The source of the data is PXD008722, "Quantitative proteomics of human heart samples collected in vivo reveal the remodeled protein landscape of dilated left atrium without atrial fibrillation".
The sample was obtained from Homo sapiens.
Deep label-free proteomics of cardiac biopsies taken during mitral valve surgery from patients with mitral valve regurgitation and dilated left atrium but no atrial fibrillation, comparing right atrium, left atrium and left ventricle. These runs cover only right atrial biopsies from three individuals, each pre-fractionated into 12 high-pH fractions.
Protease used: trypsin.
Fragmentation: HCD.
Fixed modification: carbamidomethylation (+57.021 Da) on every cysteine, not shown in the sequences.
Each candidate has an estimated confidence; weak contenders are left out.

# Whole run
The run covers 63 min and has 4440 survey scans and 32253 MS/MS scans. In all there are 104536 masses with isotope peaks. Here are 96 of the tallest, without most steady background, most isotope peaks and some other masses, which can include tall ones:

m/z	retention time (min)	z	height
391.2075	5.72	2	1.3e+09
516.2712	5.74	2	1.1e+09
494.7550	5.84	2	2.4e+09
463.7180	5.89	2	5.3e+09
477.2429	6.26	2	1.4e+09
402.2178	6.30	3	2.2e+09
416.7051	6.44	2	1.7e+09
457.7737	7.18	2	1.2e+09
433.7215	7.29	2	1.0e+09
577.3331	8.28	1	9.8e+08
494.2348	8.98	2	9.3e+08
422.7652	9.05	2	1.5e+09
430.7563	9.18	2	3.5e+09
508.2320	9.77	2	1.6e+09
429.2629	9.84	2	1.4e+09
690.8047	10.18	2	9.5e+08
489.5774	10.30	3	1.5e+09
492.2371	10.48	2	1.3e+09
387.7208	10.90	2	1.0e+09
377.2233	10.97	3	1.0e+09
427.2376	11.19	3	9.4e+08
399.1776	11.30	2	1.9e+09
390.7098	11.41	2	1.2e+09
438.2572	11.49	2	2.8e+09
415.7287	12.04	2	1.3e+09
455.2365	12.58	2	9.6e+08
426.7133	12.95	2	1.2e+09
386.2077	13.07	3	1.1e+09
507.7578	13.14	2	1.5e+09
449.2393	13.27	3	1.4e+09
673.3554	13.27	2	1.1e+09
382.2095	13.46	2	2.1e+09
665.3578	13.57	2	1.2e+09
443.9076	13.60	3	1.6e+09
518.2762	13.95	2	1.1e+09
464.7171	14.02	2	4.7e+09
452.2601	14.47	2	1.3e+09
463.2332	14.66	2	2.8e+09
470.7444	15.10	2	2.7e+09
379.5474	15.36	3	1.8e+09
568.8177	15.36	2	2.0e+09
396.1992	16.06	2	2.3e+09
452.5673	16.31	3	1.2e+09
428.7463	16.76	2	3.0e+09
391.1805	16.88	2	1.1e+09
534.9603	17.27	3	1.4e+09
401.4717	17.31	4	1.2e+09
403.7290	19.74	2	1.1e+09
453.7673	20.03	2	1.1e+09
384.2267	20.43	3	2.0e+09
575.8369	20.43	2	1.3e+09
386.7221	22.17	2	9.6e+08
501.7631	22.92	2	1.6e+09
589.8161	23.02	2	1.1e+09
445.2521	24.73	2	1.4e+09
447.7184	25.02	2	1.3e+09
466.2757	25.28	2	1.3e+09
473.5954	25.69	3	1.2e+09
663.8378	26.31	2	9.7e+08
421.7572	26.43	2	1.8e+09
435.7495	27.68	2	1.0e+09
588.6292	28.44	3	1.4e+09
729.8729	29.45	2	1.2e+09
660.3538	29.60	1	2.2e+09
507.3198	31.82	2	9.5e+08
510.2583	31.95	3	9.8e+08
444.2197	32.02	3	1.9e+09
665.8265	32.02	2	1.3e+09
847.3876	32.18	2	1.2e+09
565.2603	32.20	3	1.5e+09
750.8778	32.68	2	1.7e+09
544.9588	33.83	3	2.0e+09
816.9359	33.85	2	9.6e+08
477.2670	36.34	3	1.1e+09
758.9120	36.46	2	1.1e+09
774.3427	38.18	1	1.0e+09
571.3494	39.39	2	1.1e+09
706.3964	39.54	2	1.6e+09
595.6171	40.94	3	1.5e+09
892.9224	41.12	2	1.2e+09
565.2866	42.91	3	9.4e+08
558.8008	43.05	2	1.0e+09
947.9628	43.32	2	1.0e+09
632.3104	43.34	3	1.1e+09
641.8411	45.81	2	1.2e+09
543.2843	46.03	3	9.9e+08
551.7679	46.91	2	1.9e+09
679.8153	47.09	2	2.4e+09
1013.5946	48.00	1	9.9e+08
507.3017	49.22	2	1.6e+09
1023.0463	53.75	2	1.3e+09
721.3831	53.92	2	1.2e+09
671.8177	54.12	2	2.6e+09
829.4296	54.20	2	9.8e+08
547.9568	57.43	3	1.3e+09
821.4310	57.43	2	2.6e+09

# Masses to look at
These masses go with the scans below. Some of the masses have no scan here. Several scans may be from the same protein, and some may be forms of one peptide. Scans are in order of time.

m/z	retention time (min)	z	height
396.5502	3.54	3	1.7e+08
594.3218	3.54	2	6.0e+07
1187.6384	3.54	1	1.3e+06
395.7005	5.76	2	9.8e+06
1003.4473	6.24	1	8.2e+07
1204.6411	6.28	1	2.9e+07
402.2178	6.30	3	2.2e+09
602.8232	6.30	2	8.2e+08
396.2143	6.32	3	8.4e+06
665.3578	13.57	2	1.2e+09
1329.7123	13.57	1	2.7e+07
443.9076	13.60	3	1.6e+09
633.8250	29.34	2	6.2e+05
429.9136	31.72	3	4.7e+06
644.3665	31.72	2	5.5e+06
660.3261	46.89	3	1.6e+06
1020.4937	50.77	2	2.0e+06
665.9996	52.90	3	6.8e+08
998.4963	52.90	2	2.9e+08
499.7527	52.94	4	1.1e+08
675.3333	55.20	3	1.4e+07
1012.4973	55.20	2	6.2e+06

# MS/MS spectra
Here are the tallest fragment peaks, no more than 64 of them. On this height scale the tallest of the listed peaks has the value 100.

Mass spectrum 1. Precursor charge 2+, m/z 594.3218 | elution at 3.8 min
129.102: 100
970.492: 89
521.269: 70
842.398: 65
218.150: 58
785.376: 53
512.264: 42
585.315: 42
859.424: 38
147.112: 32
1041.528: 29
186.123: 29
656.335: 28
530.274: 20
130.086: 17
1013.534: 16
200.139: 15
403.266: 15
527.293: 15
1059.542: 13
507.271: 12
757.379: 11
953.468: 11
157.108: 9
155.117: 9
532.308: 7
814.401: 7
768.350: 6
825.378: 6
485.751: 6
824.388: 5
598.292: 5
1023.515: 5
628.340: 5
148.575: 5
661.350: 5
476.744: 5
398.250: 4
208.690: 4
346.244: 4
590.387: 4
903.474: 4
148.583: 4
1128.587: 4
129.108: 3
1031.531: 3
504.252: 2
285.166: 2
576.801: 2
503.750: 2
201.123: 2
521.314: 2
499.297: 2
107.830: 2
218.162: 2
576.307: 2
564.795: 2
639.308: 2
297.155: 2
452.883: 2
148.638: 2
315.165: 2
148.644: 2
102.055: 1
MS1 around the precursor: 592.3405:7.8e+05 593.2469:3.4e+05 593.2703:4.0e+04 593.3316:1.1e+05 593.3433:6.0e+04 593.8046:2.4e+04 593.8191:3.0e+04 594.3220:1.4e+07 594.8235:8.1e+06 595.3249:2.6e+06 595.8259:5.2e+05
Best candidate: RQLEEEGKAK (99%)
From: Myosin-6 (MYH6, P13533)
Fragment annotation: {"129.102": "y1-H2O", "970.492": "b8", "521.269": "b9^2+", "842.398": "b7", "218.150": "y2", "785.376": "b6", "512.264": "b9-H2O^2+", "585.315": "prec-H2O^2+", "147.112": "y1", "1041.528": "b9", "186.123": "internal GK", "656.335": "b5", "130.086": "y1-NH3", "1013.534": "a9", "200.139": "y2-H2O", "403.266": "y4", "527.293": "b4", "757.379": "a6", "953.468": "b8-NH3", "532.308": "y5", "814.401": "a7", "768.350": "b6-NH3", "825.378": "b7-NH3", "485.751": "b8^2+", "824.388": "b7-H2O", "1023.515": "b9-H2O", "628.340": "a5", "661.350": "y6", "476.744": "b8-H2O^2+", "398.250": "b3", "346.244": "y3", "903.474": "y8", "1031.531": "y9", "285.166": "b2", "201.123": "y2-NH3", "499.297": "a4", "639.308": "b5-NH3", "297.155": "internal EGK-H2O", "315.165": "internal EGK", "102.055": "imm E"}

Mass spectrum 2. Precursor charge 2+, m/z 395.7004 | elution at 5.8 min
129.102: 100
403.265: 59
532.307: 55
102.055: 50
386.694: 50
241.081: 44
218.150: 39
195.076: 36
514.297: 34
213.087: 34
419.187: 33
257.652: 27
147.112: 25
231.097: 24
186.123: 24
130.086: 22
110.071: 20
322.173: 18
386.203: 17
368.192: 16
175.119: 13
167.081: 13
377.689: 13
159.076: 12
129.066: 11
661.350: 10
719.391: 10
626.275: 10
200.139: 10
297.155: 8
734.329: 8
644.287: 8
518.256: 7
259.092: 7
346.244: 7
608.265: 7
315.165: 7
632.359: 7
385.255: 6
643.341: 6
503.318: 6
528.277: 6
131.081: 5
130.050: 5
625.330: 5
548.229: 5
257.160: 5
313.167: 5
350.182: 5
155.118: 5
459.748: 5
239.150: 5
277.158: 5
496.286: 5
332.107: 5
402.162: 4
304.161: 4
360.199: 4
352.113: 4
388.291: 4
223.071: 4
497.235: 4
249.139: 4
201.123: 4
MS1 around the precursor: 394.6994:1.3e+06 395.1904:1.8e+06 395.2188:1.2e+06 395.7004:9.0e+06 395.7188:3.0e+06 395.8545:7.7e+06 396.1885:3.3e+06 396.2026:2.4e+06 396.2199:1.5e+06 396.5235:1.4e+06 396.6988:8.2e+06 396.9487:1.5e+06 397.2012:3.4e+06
Compared with scan 1, this peptide measures about 397.24 Da lighter. Recurring here: scan 1's y1, y2, y3, y4, y5 and y6. Moved by the same mass: scan 1's b5 to 259.092 (b2 here), b9 to 644.287 (b6 here).
Best candidate: EEEGKAK (99%)
From: Myosin-6 (MYH6, P13533) (or a close relative)
Fragment annotation: {"129.102": "y1-H2O", "403.265": "y4", "532.307": "y5", "102.055": "a1", "386.694": "prec-H2O^2+", "241.081": "b2-H2O", "218.150": "y2", "514.297": "y5-H2O", "257.652": "y5-H2O^2+", "147.112": "y1", "231.097": "a2", "186.123": "internal GK", "130.086": "y1-NH3", "322.173": "y6-H2O^2+", "386.203": "internal EGKA", "661.350": "y6", "626.275": "b6-H2O", "200.139": "y2-H2O", "297.155": "internal EGK-H2O", "644.287": "b6", "259.092": "b2", "346.244": "y3", "315.165": "internal EGK", "385.255": "y4-H2O", "643.341": "y6-H2O", "257.160": "internal GKA", "201.123": "y2-NH3"}

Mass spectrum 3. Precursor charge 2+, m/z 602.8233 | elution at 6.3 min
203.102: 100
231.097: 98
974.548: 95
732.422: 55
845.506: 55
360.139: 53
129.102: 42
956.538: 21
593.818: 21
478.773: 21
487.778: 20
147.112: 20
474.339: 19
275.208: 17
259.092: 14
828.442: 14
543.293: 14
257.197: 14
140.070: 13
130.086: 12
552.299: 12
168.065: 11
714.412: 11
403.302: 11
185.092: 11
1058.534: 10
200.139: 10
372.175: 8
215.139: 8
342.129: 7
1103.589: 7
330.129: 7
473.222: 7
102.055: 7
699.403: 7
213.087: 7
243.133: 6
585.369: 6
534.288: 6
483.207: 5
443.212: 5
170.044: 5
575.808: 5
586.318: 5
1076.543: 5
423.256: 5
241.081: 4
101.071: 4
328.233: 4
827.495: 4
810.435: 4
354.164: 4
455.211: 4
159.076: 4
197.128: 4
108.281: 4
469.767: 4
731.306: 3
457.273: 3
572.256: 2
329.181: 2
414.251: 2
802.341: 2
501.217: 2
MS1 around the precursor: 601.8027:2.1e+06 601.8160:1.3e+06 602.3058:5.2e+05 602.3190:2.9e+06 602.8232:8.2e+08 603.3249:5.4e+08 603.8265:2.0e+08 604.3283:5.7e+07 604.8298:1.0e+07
Best candidate: TEELEEAKKK (99%)
From: Myosin-6 (MYH6, P13533) (or a close relative)
Fragment annotation: {"203.102": "a2", "231.097": "b2", "974.548": "y8", "732.422": "y6", "845.506": "y7", "360.139": "b3", "129.102": "y1-H2O", "956.538": "y8-H2O", "593.818": "prec-H2O^2+", "478.773": "y8-H2O^2+", "487.778": "y8^2+", "147.112": "y1", "474.339": "y4", "275.208": "y2", "259.092": "internal EE", "543.293": "y9-H2O^2+", "257.197": "y2-H2O", "130.086": "y1-NH3", "552.299": "y9^2+", "714.412": "y6-H2O", "403.302": "y3", "1058.534": "b9", "200.139": "internal AK", "372.175": "internal EEL", "215.139": "internal EL-CO", "342.129": "b3-H2O", "1103.589": "y9", "330.129": "internal EEA", "473.222": "b4", "102.055": "imm E", "213.087": "b2-H2O", "243.133": "internal EL", "585.369": "y5-H2O", "443.212": "internal LEEA", "423.256": "y7^2+", "241.081": "internal EE-H2O", "328.233": "internal AKK", "827.495": "y7-H2O", "354.164": "internal EEL-H2O", "455.211": "b4-H2O", "731.306": "b6", "457.273": "internal EAKK", "329.181": "internal EAK", "414.251": "y7-H2O^2+", "802.341": "b7", "501.217": "internal EELE"}

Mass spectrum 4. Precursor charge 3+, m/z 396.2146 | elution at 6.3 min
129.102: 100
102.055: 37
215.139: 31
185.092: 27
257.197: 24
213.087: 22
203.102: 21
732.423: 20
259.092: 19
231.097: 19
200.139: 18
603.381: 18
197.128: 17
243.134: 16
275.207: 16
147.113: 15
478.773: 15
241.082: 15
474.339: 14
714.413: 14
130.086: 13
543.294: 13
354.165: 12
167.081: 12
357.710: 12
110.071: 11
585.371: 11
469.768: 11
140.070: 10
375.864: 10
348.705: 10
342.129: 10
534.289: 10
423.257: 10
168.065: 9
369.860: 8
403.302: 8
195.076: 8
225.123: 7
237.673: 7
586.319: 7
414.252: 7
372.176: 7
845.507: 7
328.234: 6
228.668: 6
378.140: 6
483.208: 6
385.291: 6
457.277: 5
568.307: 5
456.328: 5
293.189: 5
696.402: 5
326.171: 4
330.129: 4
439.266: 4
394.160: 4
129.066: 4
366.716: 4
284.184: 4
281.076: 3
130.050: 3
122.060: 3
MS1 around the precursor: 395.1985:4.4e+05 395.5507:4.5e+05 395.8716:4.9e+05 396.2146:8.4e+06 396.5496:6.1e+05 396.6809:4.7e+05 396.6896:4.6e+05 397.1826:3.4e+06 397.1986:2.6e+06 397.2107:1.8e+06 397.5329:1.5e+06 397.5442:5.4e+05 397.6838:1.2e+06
Against scan 3, this peptide measures about 18.01 Da lighter. Recurring here: that scan's b2, y1, y2, y3, y4, y6, y7 and y7^2+. Moved by the same mass, divided by the ion's charge: scan 3's b3 to 342.129, y8^2+ to 478.773, y9^2+ to 543.294.
Best candidate: TEE(-18.01)LEEAKKK (75%); TE(-18.01)ELEEAKKK (5%); TEELE(-18.01)EAKKK (5%)
Localization is not certain.
From: Myosin-6 (MYH6, P13533) (or a close relative)
Fragment annotation for the leading candidate: {"129.102": "y1-H2O", "102.055": "imm E", "257.197": "y2-H2O", "213.087": "b2-H2O", "203.102": "a2", "732.423": "y6", "231.097": "b2", "603.381": "y5", "275.207": "y2", "147.113": "y1", "478.773": "y8^2+", "474.339": "y4", "714.413": "y6-H2O", "130.086": "y1-NH3", "543.294": "y9^2+", "354.165": "internal EE(-18.01)L", "357.710": "y6-H2O^2+", "585.371": "y5-H2O", "469.768": "y8-H2O^2+", "342.129": "b3", "534.289": "y9-H2O^2+", "423.257": "y7^2+", "403.302": "y3", "237.673": "y4^2+", "414.252": "y7-H2O^2+", "372.176": "internal LEE", "845.507": "y7", "328.234": "internal AKK", "483.208": "internal EE(-18.01)LE", "385.291": "y3-H2O", "457.277": "internal EAKK", "456.328": "y4-H2O", "293.189": "y5-H2O^2+", "330.129": "internal EEA", "366.716": "y6^2+"}

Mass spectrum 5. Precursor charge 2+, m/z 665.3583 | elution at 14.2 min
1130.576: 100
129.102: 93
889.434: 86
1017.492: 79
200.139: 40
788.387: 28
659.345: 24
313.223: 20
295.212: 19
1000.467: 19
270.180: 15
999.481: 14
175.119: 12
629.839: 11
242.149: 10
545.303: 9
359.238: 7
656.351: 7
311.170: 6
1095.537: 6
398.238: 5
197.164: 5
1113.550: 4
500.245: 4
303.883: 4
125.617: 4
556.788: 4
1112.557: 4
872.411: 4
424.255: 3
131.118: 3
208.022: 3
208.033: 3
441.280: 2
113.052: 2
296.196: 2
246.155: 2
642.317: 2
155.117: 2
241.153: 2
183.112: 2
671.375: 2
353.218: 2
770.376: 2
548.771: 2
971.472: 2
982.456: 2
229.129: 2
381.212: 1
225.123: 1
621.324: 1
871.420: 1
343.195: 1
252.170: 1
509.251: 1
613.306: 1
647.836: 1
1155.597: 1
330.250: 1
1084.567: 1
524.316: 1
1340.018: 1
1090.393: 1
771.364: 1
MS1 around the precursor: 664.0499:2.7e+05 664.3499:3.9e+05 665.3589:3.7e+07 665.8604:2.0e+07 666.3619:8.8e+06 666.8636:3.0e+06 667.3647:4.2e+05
Best candidate: AKLQTENGELAR (99%)
From: Myosin-6 (MYH6, P13533)
Fragment annotation: {"1130.576": "y10", "889.434": "y8", "1017.492": "y9", "200.139": "b2", "788.387": "y7", "659.345": "y6", "313.223": "b3", "295.212": "b3-H2O", "1000.467": "y9-NH3", "999.481": "y9-H2O", "175.119": "y1", "629.839": "y11^2+", "242.149": "internal LQ", "545.303": "y5", "359.238": "y3", "656.351": "prec-H2O^2+", "1113.550": "y10-NH3", "500.245": "y9-H2O^2+", "556.788": "y10-H2O^2+", "1112.557": "y10-H2O", "872.411": "y8-NH3", "424.255": "b4-NH3", "441.280": "b4", "296.196": "b3-NH3", "246.155": "y2", "642.317": "y6-NH3", "183.112": "b2-NH3", "671.375": "b6", "770.376": "y7-H2O", "971.472": "b9", "229.129": "y2-NH3", "621.324": "y11-NH3^2+", "871.420": "y8-H2O", "343.195": "internal LQT", "509.251": "y9^2+", "1155.597": "b11", "1084.567": "b10", "524.316": "b5-H2O", "771.364": "y7-NH3"}

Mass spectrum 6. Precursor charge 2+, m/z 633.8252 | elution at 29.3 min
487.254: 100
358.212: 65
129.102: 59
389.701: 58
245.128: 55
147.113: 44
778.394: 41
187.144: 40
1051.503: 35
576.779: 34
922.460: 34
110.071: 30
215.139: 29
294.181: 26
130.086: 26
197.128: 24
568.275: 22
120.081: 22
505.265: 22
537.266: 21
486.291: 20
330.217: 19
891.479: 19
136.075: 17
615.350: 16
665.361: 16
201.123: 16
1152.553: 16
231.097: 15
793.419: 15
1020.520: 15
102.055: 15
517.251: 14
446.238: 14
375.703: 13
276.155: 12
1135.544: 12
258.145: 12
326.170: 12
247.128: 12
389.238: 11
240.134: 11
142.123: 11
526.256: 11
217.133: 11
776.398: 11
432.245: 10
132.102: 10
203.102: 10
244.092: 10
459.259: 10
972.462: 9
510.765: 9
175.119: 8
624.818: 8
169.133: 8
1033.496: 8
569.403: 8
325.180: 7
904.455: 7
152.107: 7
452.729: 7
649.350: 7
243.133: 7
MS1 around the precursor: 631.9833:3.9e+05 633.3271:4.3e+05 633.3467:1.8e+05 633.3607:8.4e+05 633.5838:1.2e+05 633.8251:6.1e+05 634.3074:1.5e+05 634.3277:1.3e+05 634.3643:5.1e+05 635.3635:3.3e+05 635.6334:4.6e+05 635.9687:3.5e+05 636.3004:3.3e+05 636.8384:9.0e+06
Best candidate: HRLQNEIEDL (98%)
From: Myosin-6 (MYH6, P13533) (or a close relative)
Fragment annotation: {"389.701": "b6^2+", "778.394": "b6", "110.071": "imm H", "568.275": "b9^2+", "891.479": "b7", "1020.520": "b8", "102.055": "imm E", "446.238": "b7^2+", "276.155": "b2-H2O", "1135.544": "b9", "247.128": "y2", "389.238": "b3-H2O", "132.102": "y1", "510.765": "b8^2+", "624.818": "prec-H2O^2+", "325.180": "b5^2+", "649.350": "b5"}

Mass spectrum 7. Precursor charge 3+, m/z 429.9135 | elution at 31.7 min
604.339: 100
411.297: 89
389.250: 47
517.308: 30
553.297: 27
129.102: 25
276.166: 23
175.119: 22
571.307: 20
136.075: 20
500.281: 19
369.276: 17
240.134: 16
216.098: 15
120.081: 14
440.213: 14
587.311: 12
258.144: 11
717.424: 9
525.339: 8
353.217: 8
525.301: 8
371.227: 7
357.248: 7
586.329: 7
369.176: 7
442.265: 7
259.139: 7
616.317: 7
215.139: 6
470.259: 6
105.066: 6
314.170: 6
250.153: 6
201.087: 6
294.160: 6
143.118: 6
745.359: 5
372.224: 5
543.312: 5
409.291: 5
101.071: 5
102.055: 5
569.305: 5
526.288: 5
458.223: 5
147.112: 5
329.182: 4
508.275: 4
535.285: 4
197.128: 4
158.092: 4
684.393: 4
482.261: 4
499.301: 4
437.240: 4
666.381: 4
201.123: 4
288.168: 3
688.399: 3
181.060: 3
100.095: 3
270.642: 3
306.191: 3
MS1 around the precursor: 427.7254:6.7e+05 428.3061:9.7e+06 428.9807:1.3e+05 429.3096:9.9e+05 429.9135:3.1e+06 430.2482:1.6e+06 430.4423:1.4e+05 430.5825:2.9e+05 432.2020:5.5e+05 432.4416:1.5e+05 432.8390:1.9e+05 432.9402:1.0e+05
Best candidate: EKEALISQLTR (99%)
From: Myosin-6 (MYH6, P13533) (or a close relative)
Fragment annotation: {"604.339": "y5", "389.250": "y3", "517.308": "y4", "553.297": "b5-H2O", "276.166": "y2", "175.119": "y1", "571.307": "b5", "500.281": "y4-NH3", "240.134": "b2-H2O", "216.098": "internal SQ", "440.213": "b4-H2O", "587.311": "y5-NH3", "258.144": "b2", "717.424": "y6", "586.329": "y5-H2O", "369.176": "b3-H2O", "442.265": "internal KEAL", "259.139": "y2-NH3", "215.139": "internal LT", "314.170": "internal EAL", "250.153": "y4-H2O^2+", "201.087": "internal EA", "294.160": "y5-NH3^2+", "372.224": "y3-NH3", "543.312": "a5", "101.071": "imm Q", "102.055": "a1", "458.223": "b4", "329.182": "internal KEA", "197.128": "internal LT-H2O", "158.092": "y1-NH3", "684.393": "b6", "499.301": "y4-H2O", "666.381": "b6-H2O", "201.123": "internal IS"}

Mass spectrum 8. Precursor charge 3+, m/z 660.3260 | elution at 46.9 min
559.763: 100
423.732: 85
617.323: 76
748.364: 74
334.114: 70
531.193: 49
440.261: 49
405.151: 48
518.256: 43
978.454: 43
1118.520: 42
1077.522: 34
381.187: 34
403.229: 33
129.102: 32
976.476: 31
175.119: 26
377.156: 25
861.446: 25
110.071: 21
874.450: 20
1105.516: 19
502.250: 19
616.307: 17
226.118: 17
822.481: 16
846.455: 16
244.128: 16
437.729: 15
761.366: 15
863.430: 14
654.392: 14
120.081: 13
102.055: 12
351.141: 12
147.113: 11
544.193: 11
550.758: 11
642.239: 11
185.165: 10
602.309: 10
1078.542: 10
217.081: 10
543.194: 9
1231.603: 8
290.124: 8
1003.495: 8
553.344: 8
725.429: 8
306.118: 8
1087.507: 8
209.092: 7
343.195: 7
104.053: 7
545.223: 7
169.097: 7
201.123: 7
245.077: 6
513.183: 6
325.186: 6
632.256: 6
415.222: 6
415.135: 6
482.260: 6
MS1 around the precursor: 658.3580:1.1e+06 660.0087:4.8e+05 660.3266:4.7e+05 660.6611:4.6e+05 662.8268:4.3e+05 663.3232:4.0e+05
Best candidate: HRLQN(-17.03)EIEDLMVDVER (55%); HRLQ(-17.03)NEIEDLMVDVER (15%)
Localization is not certain.
From: Myosin-6 (MYH6, P13533) (or a close relative), if the peptide is right
Fragment annotation for the leading candidate: {"559.763": "b9^2+", "617.323": "y5", "748.364": "y6", "518.256": "y4", "1118.520": "b9", "381.187": "b6^2+", "403.229": "y3", "976.476": "y8", "175.119": "y1", "861.446": "y7", "110.071": "imm H", "874.450": "b7", "1105.516": "y9", "502.250": "b8^2+", "616.307": "b10^2+", "846.455": "a7", "437.729": "b7^2+", "761.366": "b6", "102.055": "imm E", "550.758": "b9-H2O^2+", "217.081": "internal ED-CO", "1231.603": "b10", "1003.495": "b8", "1087.507": "y9-H2O", "104.053": "imm M", "245.077": "internal ED"}

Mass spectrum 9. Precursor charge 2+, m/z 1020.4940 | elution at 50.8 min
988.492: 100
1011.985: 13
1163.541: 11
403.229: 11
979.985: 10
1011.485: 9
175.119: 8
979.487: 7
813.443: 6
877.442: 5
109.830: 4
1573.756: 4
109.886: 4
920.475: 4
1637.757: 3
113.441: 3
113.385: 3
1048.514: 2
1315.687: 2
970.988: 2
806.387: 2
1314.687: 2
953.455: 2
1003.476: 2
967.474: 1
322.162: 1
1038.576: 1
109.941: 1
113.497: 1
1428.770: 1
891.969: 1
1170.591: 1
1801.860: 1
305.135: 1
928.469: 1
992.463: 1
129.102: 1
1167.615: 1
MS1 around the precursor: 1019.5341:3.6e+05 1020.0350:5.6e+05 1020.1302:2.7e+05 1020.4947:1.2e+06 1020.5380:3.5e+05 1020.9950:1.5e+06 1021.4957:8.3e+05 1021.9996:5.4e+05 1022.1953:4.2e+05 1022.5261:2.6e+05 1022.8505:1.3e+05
Best candidate: (+27.99)-HRLQNEIEDLM(+15.99)VDVER (40%)
From: Myosin-6 (MYH6, P13533) (or a close relative), if the peptide is right
Fragment annotation: {"988.492": "prec-CH4SO^2+", "1011.985": "prec-NH3^2+", "1163.541": "b9", "403.229": "y3", "1011.485": "prec-H2O^2+", "175.119": "y1", "813.443": "y7-CH4SO", "877.442": "y7", "1573.756": "b13-CH4SO", "1637.757": "b13", "1048.514": "b8", "806.387": "b6", "322.162": "b2", "1170.591": "y10-CH4SO", "1801.860": "b15-CH4SO", "305.135": "b2-NH3", "928.469": "y8-CH4SO", "992.463": "y8"}

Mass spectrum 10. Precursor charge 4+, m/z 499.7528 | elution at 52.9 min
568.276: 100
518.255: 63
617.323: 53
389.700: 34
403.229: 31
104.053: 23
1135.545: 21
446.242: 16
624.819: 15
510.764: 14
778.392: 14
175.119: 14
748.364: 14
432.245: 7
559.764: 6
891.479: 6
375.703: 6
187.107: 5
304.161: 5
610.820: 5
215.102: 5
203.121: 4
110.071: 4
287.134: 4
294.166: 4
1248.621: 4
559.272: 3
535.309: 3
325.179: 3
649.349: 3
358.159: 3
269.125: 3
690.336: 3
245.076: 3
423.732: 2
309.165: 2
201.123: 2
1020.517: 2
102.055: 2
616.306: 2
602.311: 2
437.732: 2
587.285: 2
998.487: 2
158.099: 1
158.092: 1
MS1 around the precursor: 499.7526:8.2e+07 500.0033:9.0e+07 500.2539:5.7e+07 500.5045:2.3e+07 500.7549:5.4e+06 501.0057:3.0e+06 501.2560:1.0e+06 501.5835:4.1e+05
Against scan 6, this peptide measures about 729.35 Da heavier. Recurring here: that scan's b6, b6^2+, b7, b7^2+, b8, b8^2+, b9 and b9^2+.
Best candidate: HRLQNEIEDLMVDVER (99%)
From: Myosin-6 (MYH6, P13533) (or a close relative)
Fragment annotation: {"568.276": "b9^2+", "518.255": "y4", "617.323": "y5", "389.700": "b6^2+", "403.229": "y3", "104.053": "imm M", "1135.545": "b9", "446.242": "b7^2+", "624.819": "b10^2+", "510.764": "b8^2+", "778.392": "b6", "175.119": "y1", "748.364": "y6", "559.764": "b9-NH3^2+", "891.479": "b7", "187.107": "internal VD-CO", "304.161": "y2", "215.102": "internal VD", "110.071": "imm H", "287.134": "y2-NH3", "294.166": "b2", "1248.621": "b10", "559.272": "b9-H2O^2+", "535.309": "b4", "325.179": "b5^2+", "649.349": "b5", "358.159": "internal IED", "690.336": "b11^2+", "245.076": "internal ED", "309.165": "y5^2+", "1020.517": "b8", "102.055": "imm E", "616.306": "b10-NH3^2+", "437.732": "b7-NH3^2+", "158.092": "y1-NH3"}

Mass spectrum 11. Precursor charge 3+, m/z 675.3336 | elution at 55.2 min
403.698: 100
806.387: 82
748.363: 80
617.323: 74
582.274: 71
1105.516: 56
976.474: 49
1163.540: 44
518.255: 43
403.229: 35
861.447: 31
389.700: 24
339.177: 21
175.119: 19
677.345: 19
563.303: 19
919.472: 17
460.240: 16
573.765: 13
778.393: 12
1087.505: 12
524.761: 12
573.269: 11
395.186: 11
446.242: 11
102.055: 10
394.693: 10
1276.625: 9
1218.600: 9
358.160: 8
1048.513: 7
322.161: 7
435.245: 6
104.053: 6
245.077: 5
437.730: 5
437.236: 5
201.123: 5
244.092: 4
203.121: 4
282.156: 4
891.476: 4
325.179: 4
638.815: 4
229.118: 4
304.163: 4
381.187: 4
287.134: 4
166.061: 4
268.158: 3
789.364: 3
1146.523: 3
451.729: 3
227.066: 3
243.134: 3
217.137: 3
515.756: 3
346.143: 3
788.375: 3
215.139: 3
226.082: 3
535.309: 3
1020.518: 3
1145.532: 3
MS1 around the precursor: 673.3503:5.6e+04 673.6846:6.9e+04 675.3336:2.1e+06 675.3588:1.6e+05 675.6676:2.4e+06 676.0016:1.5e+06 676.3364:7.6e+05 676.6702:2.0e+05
Compared with scan 10, this peptide measures about 28.00 Da heavier. Shared peaks include that scan's y1, y2, y3, y4, y5 and y6. Moved by the same mass, divided by the ion's charge: scan 10's b2 to 322.161, b4 to 563.303, b5 to 677.345, b5^2+ to 339.177, b6 to 806.387.
Best candidate: (+27.99)-HRLQNEIEDLMVDVER (90%)
From: Myosin-6 (MYH6, P13533) (or a close relative)
Fragment annotation: {"403.698": "b6^2+", "806.387": "b6", "748.363": "y6", "617.323": "y5", "582.274": "b9^2+", "1105.516": "y9", "976.474": "y8", "1163.540": "b9", "518.255": "y4", "403.229": "y3", "861.447": "y7", "339.177": "b5^2+", "175.119": "y1", "677.345": "b5", "563.303": "b4", "919.472": "b7", "460.240": "b7^2+", "573.765": "b9-NH3^2+", "778.393": "a6", "1087.505": "y9-H2O", "524.761": "b8^2+", "573.269": "b9-H2O^2+", "395.186": "b6-NH3^2+", "102.055": "imm E", "394.693": "b6-H2O^2+", "1276.625": "b10", "1218.600": "y10", "358.160": "internal IED", "1048.513": "b8", "322.161": "b2", "435.245": "b3", "104.053": "imm M", "245.077": "internal ED", "201.123": "internal DL-CO", "244.092": "internal NE", "282.156": "b4^2+", "891.476": "a7", "638.815": "b10^2+", "229.118": "internal DL", "304.163": "y2", "287.134": "y2-NH3", "166.061": "b1", "789.364": "b6-NH3", "1146.523": "b9-NH3", "451.729": "b7-NH3^2+", "227.066": "internal ED-H2O", "243.134": "internal EI", "515.756": "b8-H2O^2+", "346.143": "internal MVD", "788.375": "b6-H2O", "215.139": "internal EI-CO", "226.082": "internal NE-H2O", "535.309": "a4", "1020.518": "a8", "1145.532": "b9-H2O"}

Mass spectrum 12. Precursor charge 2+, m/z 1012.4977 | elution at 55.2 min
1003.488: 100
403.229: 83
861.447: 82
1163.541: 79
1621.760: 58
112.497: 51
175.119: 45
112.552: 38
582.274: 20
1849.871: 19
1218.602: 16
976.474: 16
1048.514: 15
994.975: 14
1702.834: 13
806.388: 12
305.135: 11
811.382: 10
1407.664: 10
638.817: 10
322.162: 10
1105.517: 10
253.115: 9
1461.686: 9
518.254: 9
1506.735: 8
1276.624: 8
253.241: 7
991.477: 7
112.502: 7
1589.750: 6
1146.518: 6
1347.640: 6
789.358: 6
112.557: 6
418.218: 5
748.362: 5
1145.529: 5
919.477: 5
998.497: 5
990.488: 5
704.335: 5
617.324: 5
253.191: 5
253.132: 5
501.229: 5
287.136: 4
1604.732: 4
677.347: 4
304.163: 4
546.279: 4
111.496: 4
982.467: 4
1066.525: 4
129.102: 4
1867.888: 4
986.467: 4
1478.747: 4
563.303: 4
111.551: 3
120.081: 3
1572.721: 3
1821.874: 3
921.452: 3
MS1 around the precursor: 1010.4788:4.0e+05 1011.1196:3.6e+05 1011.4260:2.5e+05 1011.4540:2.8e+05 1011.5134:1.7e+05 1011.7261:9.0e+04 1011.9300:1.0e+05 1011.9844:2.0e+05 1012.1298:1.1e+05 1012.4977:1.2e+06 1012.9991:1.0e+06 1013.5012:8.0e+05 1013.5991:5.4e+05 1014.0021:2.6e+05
Same neutral mass as scan 11, in a different charge state and at about the same time. Shared peaks include that scan's y3, y4, y5, y6, y7, y8, y9 and y10.
Best candidate: (+27.99)-HRLQNEIEDLMVDVER (65%)
From: Myosin-6 (MYH6, P13533) (or a close relative), if the peptide is right
Fragment annotation: {"1003.488": "prec-H2O^2+", "403.229": "y3", "861.447": "y7", "1163.541": "b9", "1621.760": "b13", "175.119": "y1", "582.274": "b9^2+", "1849.871": "b15", "1218.602": "y10", "976.474": "y8", "1048.514": "b8", "1702.834": "y14", "806.388": "b6", "305.135": "b2-NH3", "811.382": "b13^2+", "1407.664": "b11", "638.817": "b10^2+", "322.162": "b2", "1105.517": "y9", "1461.686": "y12", "518.254": "y4", "1506.735": "b12", "1276.624": "b10", "1589.750": "y13", "1146.518": "b9-NH3", "1347.640": "y11", "789.358": "b6-NH3", "418.218": "b3-NH3", "748.362": "y6", "1145.529": "b9-H2O", "919.477": "b7", "704.335": "b11^2+", "617.324": "y5", "501.229": "y4-NH3", "287.136": "y2-NH3", "1604.732": "b13-NH3", "677.347": "b5", "304.163": "y2", "546.279": "b4-NH3", "1478.747": "a12", "563.303": "b4", "1572.721": "y13-NH3", "1821.874": "a15", "921.452": "y15-NH3^2+"}

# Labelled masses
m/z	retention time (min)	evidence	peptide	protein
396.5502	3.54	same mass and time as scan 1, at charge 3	RQLEEEGKAK	MYH6
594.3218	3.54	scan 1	RQLEEEGKAK	MYH6
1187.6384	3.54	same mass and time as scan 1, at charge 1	RQLEEEGKAK	MYH6
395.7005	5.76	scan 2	EEEGKAK	MYH6 (or a close relative)
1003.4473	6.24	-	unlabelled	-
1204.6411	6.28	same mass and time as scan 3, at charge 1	TEELEEAKKK	MYH6 (or a close relative)
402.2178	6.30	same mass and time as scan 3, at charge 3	TEELEEAKKK	MYH6 (or a close relative)
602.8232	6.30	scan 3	TEELEEAKKK	MYH6 (or a close relative)
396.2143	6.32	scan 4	TEE(-18.01)LEEAKKK (site uncertain)	MYH6 (or a close relative)
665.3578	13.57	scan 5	AKLQTENGELAR	MYH6
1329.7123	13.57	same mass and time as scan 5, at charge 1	AKLQTENGELAR	MYH6
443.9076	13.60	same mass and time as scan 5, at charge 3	AKLQTENGELAR	MYH6
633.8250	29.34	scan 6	HRLQNEIEDL	MYH6 (or a close relative)
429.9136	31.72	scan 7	EKEALISQLTR	MYH6 (or a close relative)
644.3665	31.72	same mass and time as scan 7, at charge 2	EKEALISQLTR	MYH6 (or a close relative)
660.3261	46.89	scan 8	HRLQN(-17.03)EIEDLMVDVER (uncertain)	MYH6 (or a close relative), if the peptide is right
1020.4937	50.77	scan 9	(+27.99)-HRLQNEIEDLM(+15.99)VDVER (only a guess)	MYH6 (or a close relative), if the peptide is right
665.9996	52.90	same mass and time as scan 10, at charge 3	HRLQNEIEDLMVDVER	MYH6 (or a close relative)
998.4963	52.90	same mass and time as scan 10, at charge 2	HRLQNEIEDLMVDVER	MYH6 (or a close relative)
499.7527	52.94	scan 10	HRLQNEIEDLMVDVER	MYH6 (or a close relative)
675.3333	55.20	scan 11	(+27.99)-HRLQNEIEDLMVDVER	MYH6 (or a close relative)
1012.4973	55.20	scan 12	(+27.99)-HRLQNEIEDLMVDVER (uncertain)	MYH6 (or a close relative), if the peptide is right

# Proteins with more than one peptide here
- Scans 1, 2, 3, 4, 5, 6, 7, 10 and 11: 7 peptides of Myosin-6 (MYH6, P13533). These scans cover residues 1280-1291, 1295-1305, 1319-1328, 1385-1394 and 1421-1436 of its 1939 residues. 5 of the peptides could also come from a close relative. Scans 8, 9 and 12 may belong here too.